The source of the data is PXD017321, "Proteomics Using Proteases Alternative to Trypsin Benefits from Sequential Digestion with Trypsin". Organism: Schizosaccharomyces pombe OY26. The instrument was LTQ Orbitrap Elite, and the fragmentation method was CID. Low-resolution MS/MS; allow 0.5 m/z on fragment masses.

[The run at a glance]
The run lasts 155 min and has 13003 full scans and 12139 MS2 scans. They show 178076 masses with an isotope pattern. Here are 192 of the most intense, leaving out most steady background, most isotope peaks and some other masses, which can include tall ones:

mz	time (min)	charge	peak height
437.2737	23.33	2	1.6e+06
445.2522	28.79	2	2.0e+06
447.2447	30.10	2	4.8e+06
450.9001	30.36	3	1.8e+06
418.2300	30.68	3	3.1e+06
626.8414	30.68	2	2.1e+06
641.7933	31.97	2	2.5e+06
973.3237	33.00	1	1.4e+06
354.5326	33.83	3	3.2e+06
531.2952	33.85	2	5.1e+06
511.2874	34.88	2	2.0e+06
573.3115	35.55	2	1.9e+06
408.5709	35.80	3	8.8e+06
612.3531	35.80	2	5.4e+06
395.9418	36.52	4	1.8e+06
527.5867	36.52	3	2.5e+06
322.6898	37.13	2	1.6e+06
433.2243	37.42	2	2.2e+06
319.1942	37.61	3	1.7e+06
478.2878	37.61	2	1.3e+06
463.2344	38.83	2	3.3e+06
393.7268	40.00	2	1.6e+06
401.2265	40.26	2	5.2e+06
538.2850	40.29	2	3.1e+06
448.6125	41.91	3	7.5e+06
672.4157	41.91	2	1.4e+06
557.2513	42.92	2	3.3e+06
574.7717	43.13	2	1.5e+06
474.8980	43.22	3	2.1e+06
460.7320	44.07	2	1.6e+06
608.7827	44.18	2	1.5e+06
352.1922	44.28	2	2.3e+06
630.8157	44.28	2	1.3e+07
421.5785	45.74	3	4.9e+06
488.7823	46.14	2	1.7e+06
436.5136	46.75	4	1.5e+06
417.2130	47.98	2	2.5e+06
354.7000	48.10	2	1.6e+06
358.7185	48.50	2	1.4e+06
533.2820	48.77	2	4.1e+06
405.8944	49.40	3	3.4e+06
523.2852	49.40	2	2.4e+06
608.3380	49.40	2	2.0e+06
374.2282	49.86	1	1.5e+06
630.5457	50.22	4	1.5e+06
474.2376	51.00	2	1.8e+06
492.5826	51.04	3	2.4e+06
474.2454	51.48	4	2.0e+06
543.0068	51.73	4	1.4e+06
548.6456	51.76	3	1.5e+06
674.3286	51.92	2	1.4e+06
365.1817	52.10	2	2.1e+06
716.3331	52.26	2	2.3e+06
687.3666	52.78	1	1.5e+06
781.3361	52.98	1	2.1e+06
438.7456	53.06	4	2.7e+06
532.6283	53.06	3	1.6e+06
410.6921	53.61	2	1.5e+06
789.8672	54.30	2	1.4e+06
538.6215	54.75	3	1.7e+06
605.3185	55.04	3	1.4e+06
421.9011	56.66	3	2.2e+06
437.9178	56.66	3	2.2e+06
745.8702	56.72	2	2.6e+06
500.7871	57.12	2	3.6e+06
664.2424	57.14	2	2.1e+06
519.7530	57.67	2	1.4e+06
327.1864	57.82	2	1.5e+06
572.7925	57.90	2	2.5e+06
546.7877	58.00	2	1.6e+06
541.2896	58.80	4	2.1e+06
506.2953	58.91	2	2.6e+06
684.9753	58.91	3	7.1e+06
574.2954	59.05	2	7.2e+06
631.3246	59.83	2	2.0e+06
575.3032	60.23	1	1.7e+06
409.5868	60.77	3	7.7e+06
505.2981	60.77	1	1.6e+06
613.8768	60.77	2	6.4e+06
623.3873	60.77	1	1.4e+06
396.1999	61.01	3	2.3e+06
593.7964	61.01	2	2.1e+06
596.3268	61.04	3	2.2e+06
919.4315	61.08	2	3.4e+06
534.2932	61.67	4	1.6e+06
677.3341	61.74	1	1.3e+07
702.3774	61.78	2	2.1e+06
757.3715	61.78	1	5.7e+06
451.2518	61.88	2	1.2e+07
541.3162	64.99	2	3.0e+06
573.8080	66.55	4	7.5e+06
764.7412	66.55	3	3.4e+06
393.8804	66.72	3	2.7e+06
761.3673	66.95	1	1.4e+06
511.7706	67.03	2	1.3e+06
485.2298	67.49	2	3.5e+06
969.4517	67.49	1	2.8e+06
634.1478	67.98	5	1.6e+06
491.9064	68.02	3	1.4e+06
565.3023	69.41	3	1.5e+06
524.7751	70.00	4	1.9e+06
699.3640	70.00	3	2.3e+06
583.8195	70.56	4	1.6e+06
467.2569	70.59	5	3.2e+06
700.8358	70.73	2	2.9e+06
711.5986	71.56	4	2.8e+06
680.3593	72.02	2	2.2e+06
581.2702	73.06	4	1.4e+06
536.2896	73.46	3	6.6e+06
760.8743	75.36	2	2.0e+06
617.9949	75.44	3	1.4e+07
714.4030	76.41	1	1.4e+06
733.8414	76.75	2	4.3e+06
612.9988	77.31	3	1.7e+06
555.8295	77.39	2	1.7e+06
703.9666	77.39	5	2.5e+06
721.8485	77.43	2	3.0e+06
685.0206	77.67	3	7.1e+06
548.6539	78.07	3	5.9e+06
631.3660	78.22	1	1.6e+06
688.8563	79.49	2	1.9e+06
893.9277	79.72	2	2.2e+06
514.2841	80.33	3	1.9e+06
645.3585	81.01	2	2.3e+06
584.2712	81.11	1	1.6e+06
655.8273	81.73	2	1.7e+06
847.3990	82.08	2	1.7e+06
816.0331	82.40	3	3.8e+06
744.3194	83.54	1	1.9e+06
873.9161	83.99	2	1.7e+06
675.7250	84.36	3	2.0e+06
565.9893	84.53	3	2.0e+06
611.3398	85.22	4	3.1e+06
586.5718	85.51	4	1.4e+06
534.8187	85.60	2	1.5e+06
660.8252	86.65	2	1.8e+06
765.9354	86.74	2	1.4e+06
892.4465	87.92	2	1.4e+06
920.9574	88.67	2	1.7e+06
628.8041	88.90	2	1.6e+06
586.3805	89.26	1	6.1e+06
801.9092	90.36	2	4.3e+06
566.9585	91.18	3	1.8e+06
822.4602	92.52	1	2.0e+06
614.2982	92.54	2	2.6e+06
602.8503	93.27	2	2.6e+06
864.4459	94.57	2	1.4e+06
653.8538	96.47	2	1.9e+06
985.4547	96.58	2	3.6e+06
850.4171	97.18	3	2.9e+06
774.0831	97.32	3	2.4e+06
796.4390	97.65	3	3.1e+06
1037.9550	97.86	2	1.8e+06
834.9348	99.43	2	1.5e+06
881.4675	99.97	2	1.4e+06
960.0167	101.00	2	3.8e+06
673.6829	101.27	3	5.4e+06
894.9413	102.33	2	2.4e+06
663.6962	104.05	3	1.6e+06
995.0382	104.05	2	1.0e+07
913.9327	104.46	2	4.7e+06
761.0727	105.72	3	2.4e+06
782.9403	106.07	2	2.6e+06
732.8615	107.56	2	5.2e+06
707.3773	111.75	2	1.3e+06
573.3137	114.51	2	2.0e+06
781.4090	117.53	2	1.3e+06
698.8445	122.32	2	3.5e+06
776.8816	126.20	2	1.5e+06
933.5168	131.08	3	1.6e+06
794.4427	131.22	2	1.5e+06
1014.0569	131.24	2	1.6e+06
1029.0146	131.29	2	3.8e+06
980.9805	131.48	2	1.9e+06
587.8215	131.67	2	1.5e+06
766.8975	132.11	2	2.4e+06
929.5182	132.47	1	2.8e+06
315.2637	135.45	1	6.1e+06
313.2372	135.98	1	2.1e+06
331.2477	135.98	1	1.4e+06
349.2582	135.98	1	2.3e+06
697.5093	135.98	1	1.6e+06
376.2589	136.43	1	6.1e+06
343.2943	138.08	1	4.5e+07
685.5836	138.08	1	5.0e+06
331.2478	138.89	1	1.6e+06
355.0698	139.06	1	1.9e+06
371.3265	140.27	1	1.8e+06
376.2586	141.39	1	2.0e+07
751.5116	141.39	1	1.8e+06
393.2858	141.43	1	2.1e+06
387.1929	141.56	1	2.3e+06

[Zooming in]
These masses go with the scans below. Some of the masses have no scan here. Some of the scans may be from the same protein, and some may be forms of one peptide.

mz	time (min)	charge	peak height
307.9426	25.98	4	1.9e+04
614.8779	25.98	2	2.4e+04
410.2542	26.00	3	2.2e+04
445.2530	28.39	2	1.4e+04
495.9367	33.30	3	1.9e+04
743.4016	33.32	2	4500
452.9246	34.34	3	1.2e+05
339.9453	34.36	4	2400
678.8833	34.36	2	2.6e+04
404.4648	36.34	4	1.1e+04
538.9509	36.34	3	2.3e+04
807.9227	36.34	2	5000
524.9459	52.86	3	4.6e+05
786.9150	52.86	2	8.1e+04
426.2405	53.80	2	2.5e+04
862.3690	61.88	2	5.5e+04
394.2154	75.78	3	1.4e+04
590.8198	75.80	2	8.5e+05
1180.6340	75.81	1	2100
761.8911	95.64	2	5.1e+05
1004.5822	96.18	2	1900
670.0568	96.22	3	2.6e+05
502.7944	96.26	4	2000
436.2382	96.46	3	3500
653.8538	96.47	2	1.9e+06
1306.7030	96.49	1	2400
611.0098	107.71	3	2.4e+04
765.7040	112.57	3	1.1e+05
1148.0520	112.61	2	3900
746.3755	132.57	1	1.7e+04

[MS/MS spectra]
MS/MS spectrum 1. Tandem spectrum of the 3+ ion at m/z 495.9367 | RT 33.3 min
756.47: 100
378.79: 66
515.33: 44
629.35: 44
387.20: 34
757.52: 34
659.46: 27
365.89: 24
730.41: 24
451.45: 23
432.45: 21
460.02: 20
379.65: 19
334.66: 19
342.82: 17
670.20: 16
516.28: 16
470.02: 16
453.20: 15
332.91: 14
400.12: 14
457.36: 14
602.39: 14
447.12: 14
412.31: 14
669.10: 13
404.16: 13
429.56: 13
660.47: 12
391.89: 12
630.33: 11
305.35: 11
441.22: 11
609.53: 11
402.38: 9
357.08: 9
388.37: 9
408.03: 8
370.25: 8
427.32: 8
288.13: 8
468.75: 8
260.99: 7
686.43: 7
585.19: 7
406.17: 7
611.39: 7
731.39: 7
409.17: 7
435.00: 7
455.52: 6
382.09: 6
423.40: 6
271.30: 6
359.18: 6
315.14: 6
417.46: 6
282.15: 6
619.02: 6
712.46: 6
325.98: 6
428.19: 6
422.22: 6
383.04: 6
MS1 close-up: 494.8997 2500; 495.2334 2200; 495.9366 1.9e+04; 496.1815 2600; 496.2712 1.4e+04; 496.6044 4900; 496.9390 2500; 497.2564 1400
Possible identities:
1) RMVQNTPGKRVAE - 99%
Source protein: Homoisocitrate dehydrogenase (lys12, O14104)
Marked peaks:
288.13 → b2
359.18 → a3
365.89 → b6^2
378.79 → y7^2
387.20 → b3
388.37 → b3 iso1
429.56 → y8^2
515.33 → b4
516.28 → b4 iso1
602.39 → y5
611.39 → b5-H2O
629.35 → b5
630.33 → b5 iso1
659.46 → y6
660.47 → y6 iso1
670.20 → b12^2
730.41 → b6
731.39 → b6 iso1
756.47 → y7
757.52 → y7 iso1

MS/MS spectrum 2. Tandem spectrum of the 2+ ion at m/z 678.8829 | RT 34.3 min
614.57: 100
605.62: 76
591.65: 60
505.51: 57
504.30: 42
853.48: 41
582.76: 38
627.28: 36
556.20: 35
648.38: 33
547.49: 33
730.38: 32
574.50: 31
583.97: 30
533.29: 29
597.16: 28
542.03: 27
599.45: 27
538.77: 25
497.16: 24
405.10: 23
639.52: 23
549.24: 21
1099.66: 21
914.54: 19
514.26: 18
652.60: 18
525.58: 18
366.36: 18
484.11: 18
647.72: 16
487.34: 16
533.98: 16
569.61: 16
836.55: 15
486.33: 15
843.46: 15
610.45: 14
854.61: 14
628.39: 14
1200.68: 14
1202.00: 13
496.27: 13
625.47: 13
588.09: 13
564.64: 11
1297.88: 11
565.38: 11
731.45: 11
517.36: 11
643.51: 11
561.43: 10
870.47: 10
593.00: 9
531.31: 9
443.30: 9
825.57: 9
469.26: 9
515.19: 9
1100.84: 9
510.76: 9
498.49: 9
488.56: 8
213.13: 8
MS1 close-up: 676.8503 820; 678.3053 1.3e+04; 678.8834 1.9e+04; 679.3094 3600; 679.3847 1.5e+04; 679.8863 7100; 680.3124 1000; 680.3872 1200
Possible identities:
1) RTGKALPERTVE - 99%
Source protein: Homoisocitrate dehydrogenase (lys12, O14104)
Marked peaks:
443.30 → b4
486.33 → a5
496.27 → b5-H2O
504.30 → y4
505.51 → b9^2
514.26 → b5
599.45 → a6
605.62 → b11^2
610.45 → b6-NH3
627.28 → b6
628.39 → b6 iso1
730.38 → y6
731.45 → y6 iso1
836.55 → b8-NH3
843.46 → y7
853.48 → b8
854.61 → b8 iso1
914.54 → y8
1099.66 → y10
1100.84 → y10 iso1
1200.68 → y11

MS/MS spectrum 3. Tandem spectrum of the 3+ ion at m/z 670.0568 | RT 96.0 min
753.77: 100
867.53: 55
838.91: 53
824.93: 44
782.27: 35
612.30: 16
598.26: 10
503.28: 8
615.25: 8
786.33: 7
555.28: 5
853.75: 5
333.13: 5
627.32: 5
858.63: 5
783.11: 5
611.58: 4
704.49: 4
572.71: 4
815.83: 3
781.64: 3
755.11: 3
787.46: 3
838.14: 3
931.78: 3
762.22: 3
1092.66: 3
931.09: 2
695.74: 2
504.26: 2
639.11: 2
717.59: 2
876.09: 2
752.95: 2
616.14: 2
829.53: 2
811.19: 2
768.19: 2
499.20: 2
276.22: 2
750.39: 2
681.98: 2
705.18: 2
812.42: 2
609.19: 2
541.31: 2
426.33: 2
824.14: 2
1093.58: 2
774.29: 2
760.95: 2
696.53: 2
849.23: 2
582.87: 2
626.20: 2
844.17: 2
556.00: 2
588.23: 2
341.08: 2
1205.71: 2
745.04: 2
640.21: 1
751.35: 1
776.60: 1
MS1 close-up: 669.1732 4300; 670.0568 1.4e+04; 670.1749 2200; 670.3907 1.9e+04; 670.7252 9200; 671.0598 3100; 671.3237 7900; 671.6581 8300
Possible identities:
1) [+42.0106]-SATRRIVLGLIPADGIGKE - 99%
Source protein: Homoisocitrate dehydrogenase (lys12, O14104)
Marked peaks:
333.13 → y3
503.28 → y5
504.26 → y5 iso1
555.28 → b10^2
612.30 → b11^2
615.25 → b18-H2O^3
753.77 → b14^2
782.27 → b15^2
786.33 → y8
787.46 → y8 iso1
829.53 → b16-H2O^2
838.91 → b16^2
1092.66 → b10-NH3
1093.58 → b10-NH3 iso1

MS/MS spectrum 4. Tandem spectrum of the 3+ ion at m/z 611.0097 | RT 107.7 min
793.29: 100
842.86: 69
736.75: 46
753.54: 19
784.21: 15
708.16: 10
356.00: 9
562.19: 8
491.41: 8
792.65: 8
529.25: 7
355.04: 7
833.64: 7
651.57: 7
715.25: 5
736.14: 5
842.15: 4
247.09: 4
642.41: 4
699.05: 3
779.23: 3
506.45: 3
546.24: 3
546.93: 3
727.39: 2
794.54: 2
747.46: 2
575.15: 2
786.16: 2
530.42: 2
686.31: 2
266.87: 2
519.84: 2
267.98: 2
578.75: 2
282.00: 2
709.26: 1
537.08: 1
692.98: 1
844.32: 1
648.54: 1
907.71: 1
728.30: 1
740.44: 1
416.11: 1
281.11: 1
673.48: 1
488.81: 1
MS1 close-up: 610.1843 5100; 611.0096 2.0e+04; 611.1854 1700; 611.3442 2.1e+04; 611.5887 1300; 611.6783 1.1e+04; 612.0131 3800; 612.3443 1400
Possible identities:
1) IDFC[+57.0215]RKASIPILGLVE - 99%
Source protein: Cytosolic Fe-S cluster assembly factor nbp35 (nbp35, O94442)
Marked peaks:
247.09 → y2
546.24 → b9^2
651.57 → b11^2
708.16 → b12^2
736.75 → b13^2
784.21 → b14-H2O^2
793.29 → b14^2
842.86 → b15^2

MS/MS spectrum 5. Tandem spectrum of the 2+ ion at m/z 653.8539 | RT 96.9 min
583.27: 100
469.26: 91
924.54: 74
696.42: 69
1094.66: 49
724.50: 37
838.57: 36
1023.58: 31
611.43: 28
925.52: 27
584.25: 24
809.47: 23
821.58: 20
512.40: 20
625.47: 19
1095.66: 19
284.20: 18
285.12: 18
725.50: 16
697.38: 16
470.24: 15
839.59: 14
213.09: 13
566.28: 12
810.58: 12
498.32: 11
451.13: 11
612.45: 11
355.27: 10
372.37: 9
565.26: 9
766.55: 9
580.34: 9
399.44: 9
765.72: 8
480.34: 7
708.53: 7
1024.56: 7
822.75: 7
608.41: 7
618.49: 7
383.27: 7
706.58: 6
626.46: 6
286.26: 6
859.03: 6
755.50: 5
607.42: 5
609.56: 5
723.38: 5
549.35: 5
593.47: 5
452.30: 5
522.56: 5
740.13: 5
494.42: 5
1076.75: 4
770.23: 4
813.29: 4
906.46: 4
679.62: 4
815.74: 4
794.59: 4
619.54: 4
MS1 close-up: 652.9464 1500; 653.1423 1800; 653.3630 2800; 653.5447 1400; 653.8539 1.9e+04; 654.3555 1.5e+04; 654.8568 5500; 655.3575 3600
Possible identities:
1) VLAVDLLNPSHE - 99%
Source protein: Small ribosomal subunit protein eS27 (rps27, O74330)
Marked peaks:
213.09 → b2
284.20 → b3
372.37 → y3
383.27 → b4
469.26 → y4
470.24 → y4 iso1
480.34 → b5-H2O
498.32 → b5
512.40 → y9^2
565.26 → y5-H2O
566.28 → y5-NH3
580.34 → b11^2
583.27 → y5
584.25 → y5 iso1
593.47 → b6-H2O
611.43 → b6
612.45 → b6 iso1
696.42 → y6
697.38 → y6 iso1
706.58 → b7-H2O
724.50 → b7
725.50 → b7 iso1
809.47 → y7
810.58 → y7 iso1
821.58 → b8-NH3
822.75 → b8-NH3 iso1
838.57 → b8
839.59 → b8 iso1
906.46 → y8-H2O
924.54 → y8
925.52 → y8 iso1
1023.58 → y9
1024.56 → y9 iso1
1094.66 → y10
1095.66 → y10 iso1

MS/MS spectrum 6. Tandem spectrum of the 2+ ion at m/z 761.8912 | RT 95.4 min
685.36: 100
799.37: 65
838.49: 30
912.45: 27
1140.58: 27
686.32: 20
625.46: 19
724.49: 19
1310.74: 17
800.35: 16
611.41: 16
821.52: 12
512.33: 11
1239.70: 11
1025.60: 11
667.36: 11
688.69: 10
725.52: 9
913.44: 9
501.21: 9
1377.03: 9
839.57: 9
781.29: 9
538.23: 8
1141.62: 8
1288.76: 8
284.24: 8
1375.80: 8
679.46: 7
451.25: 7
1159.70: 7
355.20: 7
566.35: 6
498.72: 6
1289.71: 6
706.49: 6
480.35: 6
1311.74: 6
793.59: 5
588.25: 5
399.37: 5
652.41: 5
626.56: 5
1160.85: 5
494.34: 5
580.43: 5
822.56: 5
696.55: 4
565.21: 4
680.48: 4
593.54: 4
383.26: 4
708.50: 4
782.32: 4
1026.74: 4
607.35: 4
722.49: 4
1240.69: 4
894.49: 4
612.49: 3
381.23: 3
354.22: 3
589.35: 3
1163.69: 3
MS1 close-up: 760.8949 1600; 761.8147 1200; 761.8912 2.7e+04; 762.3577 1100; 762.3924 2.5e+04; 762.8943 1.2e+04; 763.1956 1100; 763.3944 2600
Compared with scan 5, this peptide measures about 216.07 Da heavier. Shared peaks include that scan's b3, b4, b6, b7 and b8. Moved by the same mass, divided by the ion's charge: scan 5's b11^2 to 688.69 (b13^2 here), y3 to 588.25 (y5 here), y4 to 685.36 (y6 here), y5 to 799.37 (y7 here), y6 to 912.45 (y8 here).
Possible identities:
1) VLAVDLLNPSHESE - 99%
Source protein: Small ribosomal subunit protein eS27 (rps27, O74330)
Marked peaks:
284.24 → b3
383.26 → b4
480.35 → b5-H2O
501.21 → y4
588.25 → y5
593.54 → b6-H2O
611.41 → b6
612.49 → b6 iso1
667.36 → y6-H2O
685.36 → y6
686.32 → y6 iso1
688.69 → b13^2
696.55 → a7
706.49 → b7-H2O
724.49 → b7
725.52 → b7 iso1
781.29 → y7-H2O
799.37 → y7
800.35 → y7 iso1
821.52 → b8-NH3
822.56 → b8-NH3 iso1
838.49 → b8
839.57 → b8 iso1
894.49 → y8-H2O
912.45 → y8
913.44 → y8 iso1
1025.60 → y9
1026.74 → y9 iso1
1140.58 → y10
1159.70 → b11
1160.85 → b11 iso1
1239.70 → y11
1240.69 → y11 iso1
1288.76 → b12
1289.71 → b12 iso1
1310.74 → y12
1311.74 → y12 iso1
1375.80 → b13

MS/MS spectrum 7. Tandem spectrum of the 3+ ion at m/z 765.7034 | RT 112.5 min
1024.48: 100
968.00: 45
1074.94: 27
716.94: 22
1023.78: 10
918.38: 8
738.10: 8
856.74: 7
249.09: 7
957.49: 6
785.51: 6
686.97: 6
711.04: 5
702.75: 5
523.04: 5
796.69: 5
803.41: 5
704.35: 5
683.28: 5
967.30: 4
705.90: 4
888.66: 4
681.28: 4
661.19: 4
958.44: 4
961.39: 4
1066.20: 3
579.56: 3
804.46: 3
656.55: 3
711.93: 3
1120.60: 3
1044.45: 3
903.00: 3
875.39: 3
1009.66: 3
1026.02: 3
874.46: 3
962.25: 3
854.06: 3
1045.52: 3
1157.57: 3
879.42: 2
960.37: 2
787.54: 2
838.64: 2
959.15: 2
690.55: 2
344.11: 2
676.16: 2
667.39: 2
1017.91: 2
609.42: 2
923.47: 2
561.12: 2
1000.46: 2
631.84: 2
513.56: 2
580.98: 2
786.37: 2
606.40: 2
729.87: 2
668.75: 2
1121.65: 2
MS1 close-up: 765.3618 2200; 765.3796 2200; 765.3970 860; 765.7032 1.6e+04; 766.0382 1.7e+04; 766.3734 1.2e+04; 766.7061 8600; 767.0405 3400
Possible identities:
1) FMGHQDAAADIYTAVDKVLTE - 99%
Source protein: Homoisocitrate dehydrogenase (lys12, O14104)
Marked peaks:
249.09 → y2
344.11 → y3-H2O
704.35 → y6
716.94 → y20^3 or b20^3
785.51 → y7-H2O
786.37 → y7-H2O iso1
803.41 → y7
854.06 → b16^2
874.46 → y8
957.49 → y9-H2O
958.44 → y9-H2O iso1
1024.48 → b19^2
1044.45 → b10
1074.94 → y20^2 or b20^2
1157.57 → b11

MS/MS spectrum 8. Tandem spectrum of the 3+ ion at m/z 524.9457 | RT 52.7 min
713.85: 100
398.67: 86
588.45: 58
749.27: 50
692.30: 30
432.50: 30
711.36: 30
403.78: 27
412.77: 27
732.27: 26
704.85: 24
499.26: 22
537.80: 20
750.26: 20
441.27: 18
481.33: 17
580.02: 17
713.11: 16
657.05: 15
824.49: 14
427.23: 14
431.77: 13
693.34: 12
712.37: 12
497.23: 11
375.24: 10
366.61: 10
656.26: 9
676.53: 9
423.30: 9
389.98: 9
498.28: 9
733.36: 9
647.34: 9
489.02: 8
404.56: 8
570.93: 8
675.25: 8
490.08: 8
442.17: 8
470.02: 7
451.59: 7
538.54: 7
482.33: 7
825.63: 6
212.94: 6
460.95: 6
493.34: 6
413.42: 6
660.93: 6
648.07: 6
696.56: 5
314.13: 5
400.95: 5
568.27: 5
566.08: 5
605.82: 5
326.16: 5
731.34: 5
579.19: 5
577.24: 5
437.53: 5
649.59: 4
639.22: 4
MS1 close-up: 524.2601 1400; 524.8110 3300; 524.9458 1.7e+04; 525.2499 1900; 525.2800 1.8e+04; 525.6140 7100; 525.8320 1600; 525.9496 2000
Possible identities:
1) GKVLTPDLGGKSGTNE - 99%
Source protein: Homoisocitrate dehydrogenase (lys12, O14104)
Marked peaks:
375.24 → y8^2
403.78 → b8-H2O^2
412.77 → b8^2
431.77 → y9^2
441.27 → b9^2
481.33 → b5-H2O
499.26 → b5
537.80 → y11^2
588.45 → y12^2
605.82 → b13^2
647.34 → b14-H2O^2
656.26 → b14^2
675.25 → y7-NH3
692.30 → y7
711.36 → b7
712.37 → b7 iso1
713.85 → b15^2
731.34 → y8-H2O
732.27 → y8-NH3
733.36 → y8-NH3 iso1
749.27 → y8
750.26 → y8 iso1
824.49 → b8
825.63 → b8 iso1

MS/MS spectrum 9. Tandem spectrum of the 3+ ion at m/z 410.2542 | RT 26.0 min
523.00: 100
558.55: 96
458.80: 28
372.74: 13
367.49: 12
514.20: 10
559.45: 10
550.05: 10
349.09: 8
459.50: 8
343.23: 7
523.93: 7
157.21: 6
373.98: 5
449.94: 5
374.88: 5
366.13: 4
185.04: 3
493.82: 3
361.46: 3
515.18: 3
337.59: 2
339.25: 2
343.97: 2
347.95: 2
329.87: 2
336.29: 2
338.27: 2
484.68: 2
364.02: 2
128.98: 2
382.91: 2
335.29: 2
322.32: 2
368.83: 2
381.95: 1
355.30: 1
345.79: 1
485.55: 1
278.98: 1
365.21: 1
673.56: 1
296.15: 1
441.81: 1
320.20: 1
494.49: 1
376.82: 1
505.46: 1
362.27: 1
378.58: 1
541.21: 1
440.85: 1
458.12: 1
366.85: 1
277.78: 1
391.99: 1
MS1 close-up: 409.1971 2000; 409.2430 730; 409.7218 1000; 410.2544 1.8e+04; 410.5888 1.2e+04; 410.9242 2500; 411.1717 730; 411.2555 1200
Possible identities:
1) IAKSRQKIRE - 95%
Source protein: Homoisocitrate dehydrogenase (lys12, O14104)
Marked peaks:
185.04 → b2
349.09 → y8^3
372.74 → y9^3
449.94 → y7-H2O^2
458.80 → y7^2
514.20 → y8-H2O^2 or y8-NH3^2
523.00 → y8^2
558.55 → y9^2

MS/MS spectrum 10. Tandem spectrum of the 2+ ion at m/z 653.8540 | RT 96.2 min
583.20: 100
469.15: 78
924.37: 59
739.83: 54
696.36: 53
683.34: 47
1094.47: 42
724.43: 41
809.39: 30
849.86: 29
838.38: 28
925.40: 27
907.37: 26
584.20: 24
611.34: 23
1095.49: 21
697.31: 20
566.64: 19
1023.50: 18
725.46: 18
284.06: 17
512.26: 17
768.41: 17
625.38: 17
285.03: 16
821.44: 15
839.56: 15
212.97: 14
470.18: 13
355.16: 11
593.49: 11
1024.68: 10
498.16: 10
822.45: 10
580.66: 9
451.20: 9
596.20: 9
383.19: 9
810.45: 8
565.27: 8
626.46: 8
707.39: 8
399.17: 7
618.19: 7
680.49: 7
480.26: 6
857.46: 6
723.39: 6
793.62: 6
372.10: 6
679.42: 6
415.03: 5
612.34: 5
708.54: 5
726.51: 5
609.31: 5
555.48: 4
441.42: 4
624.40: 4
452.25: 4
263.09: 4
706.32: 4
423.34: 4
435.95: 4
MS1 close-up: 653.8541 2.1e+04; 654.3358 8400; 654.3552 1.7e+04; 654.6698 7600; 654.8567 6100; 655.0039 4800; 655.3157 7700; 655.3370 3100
The same precursor as scan 5. The peaks in common include scan 5's y4, y5, y6, y7, y8, y9, y9^2 and y10.
Possible identities:
1) VLAVDLLNPSHE - 99%
Source protein: Small ribosomal subunit protein eS27 (rps27, O74330)
Marked peaks:
212.97 → b2
284.06 → b3
285.03 → y2
372.10 → y3
383.19 → b4
451.20 → y4-H2O
469.15 → y4
470.18 → y4 iso1
480.26 → b5-H2O
498.16 → b5
512.26 → y9^2
565.27 → y5-H2O
583.20 → y5
584.20 → y5 iso1
611.34 → b6
612.34 → b6 iso1
696.36 → y6
697.31 → y6 iso1
706.32 → b7-H2O
707.39 → b7-NH3
724.43 → b7
725.46 → b7 iso1
809.39 → y7
810.45 → y7 iso1
821.44 → b8-NH3
822.45 → b8-NH3 iso1
838.38 → b8
839.56 → b8 iso1
907.37 → y8-NH3
924.37 → y8
925.40 → y8 iso1
1023.50 → y9
1024.68 → y9 iso1
1094.47 → y10
1095.49 → y10 iso1

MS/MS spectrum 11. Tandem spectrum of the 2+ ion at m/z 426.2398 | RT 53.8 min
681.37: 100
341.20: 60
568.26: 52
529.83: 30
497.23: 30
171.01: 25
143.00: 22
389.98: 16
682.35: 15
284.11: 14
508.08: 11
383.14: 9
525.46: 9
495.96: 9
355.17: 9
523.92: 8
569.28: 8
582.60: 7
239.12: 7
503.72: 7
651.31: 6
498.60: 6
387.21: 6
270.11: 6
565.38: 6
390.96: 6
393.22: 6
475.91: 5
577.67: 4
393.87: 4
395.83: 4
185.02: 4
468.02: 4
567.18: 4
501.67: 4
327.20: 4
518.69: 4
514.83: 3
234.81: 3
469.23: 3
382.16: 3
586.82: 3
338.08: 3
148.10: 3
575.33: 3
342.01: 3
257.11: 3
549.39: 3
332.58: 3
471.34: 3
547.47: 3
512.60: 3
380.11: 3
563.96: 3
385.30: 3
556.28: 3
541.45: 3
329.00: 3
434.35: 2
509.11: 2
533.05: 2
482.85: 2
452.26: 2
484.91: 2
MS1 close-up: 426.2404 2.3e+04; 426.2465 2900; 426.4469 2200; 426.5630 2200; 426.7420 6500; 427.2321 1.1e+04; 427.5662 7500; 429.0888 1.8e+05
Possible identities:
1) AVLANIHN - 99%
Source protein: Homoisocitrate dehydrogenase (lys12, O14104)
Marked peaks:
143.00 → a2
171.01 → b2
270.11 → y2
284.11 → b3
341.20 → y6^2
355.17 → b4
383.14 → y3
452.26 → b5-NH3
497.23 → y4
565.38 → b6-NH3
568.26 → y5
569.28 → y5 iso1
681.37 → y6
682.35 → y6 iso1

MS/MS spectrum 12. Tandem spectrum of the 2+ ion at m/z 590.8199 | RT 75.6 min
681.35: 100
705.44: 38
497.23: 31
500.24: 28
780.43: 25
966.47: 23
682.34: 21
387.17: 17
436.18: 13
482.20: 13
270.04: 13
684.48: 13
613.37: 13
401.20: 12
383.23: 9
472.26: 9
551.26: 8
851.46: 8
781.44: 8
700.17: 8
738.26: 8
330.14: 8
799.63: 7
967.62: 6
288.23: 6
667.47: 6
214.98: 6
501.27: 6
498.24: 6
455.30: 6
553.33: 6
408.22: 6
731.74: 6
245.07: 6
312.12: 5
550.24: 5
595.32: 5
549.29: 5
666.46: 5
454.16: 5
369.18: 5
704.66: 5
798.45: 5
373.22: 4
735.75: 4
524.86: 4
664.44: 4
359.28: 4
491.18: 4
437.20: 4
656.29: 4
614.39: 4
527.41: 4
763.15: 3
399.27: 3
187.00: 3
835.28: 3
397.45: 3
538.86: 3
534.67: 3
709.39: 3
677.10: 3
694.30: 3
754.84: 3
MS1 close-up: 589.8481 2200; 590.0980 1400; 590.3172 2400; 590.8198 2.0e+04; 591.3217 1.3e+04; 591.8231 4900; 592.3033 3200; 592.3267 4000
Compared with scan 11, this peptide measures about 329.16 Da heavier. The peaks in common include scan 11's y2, y4 and y6. Moved by the same mass: scan 11's b2 to 500.24 (b5 here), b3 to 613.37 (b6 here), b4 to 684.48 (b7 here).
Possible identities:
1) ITDAVLANIHN - 99%
Source protein: Homoisocitrate dehydrogenase (lys12, O14104)
Marked peaks:
270.04 → y2
312.12 → b3-H2O
330.14 → b3
373.22 → a4
383.23 → y3 or b4-H2O
401.20 → b4
472.26 → a5
482.20 → b5-H2O
497.23 → y4
498.24 → y4 iso1
500.24 → b5
501.27 → b5 iso1
550.24 → y5-H2O
551.26 → y5-NH3
595.32 → b6-H2O
613.37 → b6
614.39 → b6 iso1
666.46 → b7-H2O
681.35 → y6
682.34 → y6 iso1
684.48 → b7
780.43 → y7
798.45 → b8
851.46 → y8
966.47 → y9
967.62 → y9 iso1

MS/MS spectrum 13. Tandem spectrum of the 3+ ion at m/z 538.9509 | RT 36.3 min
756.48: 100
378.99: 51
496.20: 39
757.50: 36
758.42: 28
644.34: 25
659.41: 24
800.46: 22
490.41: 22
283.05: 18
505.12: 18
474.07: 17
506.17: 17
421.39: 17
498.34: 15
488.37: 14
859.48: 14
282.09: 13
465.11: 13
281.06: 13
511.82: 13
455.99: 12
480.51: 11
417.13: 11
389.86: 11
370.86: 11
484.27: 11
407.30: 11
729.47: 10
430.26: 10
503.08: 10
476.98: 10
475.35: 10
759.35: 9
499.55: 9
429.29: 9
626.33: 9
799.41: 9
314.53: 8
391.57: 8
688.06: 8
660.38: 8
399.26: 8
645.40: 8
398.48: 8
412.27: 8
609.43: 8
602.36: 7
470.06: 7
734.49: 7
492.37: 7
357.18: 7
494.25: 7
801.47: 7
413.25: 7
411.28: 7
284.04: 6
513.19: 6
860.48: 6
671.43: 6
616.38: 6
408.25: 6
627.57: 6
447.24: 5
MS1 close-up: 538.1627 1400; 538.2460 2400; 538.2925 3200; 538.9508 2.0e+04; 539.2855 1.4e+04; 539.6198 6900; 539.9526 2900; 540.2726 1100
Against scan 1, this peptide measures about 129.04 Da heavier. The peaks in common include that scan's y5, y6, y7, y7^2 and y8^2. Moved by the same mass, divided by the ion's charge: scan 1's b2 to 417.13 (b3 here), b4 to 644.34 (b5 here), b6 to 859.48 (b7 here), b6^2 to 430.26 (b7^2 here).
Possible identities:
1) ERMVQNTPGKRVAE - 99%
Source protein: Homoisocitrate dehydrogenase (lys12, O14104)
Marked peaks:
378.99 → y7^2
417.13 → b3
429.29 → y8^2
430.26 → b7^2
496.20 → y13^3
498.34 → b9-H2O^2 or b4-H2O
602.36 → y5
616.38 → a5
626.33 → b5-H2O
644.34 → b5
645.40 → b5 iso1
659.41 → y6
660.38 → y6 iso1
756.48 → y7
757.50 → y7 iso1
859.48 → b7
860.48 → b7 iso1

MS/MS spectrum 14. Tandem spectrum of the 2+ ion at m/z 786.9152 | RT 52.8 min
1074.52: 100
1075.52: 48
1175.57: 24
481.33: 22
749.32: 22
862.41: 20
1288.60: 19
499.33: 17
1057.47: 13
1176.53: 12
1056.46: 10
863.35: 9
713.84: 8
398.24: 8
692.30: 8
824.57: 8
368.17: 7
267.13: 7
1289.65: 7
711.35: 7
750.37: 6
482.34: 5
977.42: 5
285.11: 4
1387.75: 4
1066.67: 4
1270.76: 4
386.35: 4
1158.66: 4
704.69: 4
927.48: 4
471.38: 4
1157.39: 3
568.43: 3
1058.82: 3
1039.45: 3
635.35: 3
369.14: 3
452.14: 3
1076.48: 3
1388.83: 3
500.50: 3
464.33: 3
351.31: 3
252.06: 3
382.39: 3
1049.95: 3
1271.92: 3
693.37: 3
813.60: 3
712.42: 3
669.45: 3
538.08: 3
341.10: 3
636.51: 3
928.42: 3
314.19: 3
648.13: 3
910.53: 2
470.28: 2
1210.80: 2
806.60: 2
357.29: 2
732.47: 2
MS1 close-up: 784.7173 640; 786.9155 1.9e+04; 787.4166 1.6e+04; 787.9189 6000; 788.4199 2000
Same neutral mass as scan 8, at another charge and at about the same time. The peaks in common include that scan's b5, b7, b8, b15^2, y7 and y8.
Possible identities:
1) GKVLTPDLGGKSGTNE - 99%
Source protein: Homoisocitrate dehydrogenase (lys12, O14104)
Marked peaks:
267.13 → b3-H2O
285.11 → b3
398.24 → b4
471.38 → a5
481.33 → b5-H2O
499.33 → b5
500.50 → b5 iso1
568.43 → a6
635.35 → y6
692.30 → y7
711.35 → b7
712.42 → b7 iso1
713.84 → b15^2
749.32 → y8
750.37 → y8 iso1
806.60 → b8-H2O
824.57 → b8
862.41 → y9
863.35 → y9 iso1
910.53 → a10
977.42 → y10
1056.46 → y11-H2O
1057.47 → y11-NH3
1066.67 → b11
1074.52 → y11
1075.52 → y11 iso1
1175.57 → y12
1176.53 → y12 iso1
1210.80 → b13
1288.60 → y13
1289.65 → y13 iso1
1387.75 → y14
1388.83 → y14 iso1

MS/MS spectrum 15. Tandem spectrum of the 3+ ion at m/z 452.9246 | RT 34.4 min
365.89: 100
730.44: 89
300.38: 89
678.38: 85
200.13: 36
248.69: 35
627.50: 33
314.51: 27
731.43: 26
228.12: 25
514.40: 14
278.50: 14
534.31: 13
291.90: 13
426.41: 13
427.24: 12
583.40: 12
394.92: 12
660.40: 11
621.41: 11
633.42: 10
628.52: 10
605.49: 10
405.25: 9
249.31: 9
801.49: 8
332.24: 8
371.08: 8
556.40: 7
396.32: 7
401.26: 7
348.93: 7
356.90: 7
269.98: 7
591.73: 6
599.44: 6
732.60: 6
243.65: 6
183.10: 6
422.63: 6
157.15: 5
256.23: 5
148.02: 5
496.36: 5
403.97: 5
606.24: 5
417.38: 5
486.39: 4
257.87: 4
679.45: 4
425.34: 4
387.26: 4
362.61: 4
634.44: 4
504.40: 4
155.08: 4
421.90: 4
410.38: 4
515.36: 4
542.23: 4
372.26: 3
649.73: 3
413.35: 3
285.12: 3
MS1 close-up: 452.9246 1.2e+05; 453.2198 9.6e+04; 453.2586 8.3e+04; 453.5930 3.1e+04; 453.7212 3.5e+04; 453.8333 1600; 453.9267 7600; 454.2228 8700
Same neutral mass as scan 2, in a different charge state and at about the same time. Shared peaks include scan 2's b5, b6, b11^2, y4 and y6.
Possible identities:
1) RTGKALPERTVE - 99%
Source protein: Homoisocitrate dehydrogenase (lys12, O14104)
Marked peaks:
148.02 → y1
314.51 → b6^2
365.89 → y6^2
425.34 → b4-H2O
426.41 → b4-NH3
504.40 → y4
514.40 → b5
515.36 → b5 iso1
605.49 → b11^2
627.50 → b6
628.52 → b6 iso1
633.42 → y5
634.44 → y5 iso1
730.44 → y6
731.43 → y6 iso1

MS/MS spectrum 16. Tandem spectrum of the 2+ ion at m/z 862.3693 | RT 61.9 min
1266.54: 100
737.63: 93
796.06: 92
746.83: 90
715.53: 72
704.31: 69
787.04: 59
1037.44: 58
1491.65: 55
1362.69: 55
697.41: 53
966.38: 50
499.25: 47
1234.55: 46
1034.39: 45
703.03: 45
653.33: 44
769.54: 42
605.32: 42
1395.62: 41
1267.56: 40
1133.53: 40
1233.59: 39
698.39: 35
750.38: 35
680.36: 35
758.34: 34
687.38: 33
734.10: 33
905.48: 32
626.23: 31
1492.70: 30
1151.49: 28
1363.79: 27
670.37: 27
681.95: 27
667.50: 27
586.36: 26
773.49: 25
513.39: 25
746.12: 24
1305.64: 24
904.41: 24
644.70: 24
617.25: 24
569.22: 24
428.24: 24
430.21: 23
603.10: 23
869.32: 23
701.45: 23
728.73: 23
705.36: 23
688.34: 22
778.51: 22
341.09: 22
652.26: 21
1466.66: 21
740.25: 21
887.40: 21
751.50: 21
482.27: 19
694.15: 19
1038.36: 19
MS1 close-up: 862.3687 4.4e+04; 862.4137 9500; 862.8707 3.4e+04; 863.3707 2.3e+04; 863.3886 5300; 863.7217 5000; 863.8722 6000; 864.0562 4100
Possible identities: unknown

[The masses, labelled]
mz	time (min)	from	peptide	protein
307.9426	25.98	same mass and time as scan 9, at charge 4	IAKSRQKIRE	lys12
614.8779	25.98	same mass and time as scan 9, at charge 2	IAKSRQKIRE	lys12
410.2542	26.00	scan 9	IAKSRQKIRE	lys12
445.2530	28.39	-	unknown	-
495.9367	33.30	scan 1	RMVQNTPGKRVAE	lys12
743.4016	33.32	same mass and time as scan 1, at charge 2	RMVQNTPGKRVAE	lys12
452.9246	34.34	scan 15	RTGKALPERTVE	lys12
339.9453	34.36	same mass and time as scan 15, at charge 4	RTGKALPERTVE	lys12
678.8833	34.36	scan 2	RTGKALPERTVE	lys12
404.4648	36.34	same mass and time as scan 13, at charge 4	ERMVQNTPGKRVAE	lys12
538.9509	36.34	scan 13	ERMVQNTPGKRVAE	lys12
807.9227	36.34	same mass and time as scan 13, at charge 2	ERMVQNTPGKRVAE	lys12
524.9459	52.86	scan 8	GKVLTPDLGGKSGTNE	lys12
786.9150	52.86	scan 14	GKVLTPDLGGKSGTNE	lys12
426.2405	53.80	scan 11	AVLANIHN	lys12
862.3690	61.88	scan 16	unknown	-
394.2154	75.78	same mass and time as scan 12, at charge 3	ITDAVLANIHN	lys12
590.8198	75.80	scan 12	ITDAVLANIHN	lys12
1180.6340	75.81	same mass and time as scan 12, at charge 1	ITDAVLANIHN	lys12
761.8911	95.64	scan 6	VLAVDLLNPSHESE	rps27
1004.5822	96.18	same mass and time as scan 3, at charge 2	[+42.0106]-SATRRIVLGLIPADGIGKE	lys12
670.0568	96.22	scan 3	[+42.0106]-SATRRIVLGLIPADGIGKE	lys12
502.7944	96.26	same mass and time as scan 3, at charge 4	[+42.0106]-SATRRIVLGLIPADGIGKE	lys12
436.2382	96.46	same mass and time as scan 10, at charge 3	VLAVDLLNPSHE	rps27
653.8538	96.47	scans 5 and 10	VLAVDLLNPSHE	rps27
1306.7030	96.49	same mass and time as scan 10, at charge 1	VLAVDLLNPSHE	rps27
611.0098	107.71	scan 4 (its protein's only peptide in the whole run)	IDFC[+57.0215]RKASIPILGLVE	nbp35 (rests on one peptide)
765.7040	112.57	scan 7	FMGHQDAAADIYTAVDKVLTE	lys12
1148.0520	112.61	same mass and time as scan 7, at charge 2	FMGHQDAAADIYTAVDKVLTE	lys12
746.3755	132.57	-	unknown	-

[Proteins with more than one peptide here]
- Scans 1, 2, 3, 7, 8, 9, 11, 12, 13, 14 and 15: 9 peptides of Homoisocitrate dehydrogenase (lys12, O14104). These scans cover residues 2-20, 54-65, 137-150, 170-179 and 315-362 of its 362 residues.
- Scans 5, 6 and 10: 2 peptides of Small ribosomal subunit protein eS27 (rps27, O74330). These scans cover residues 2-15 of its 83 residues.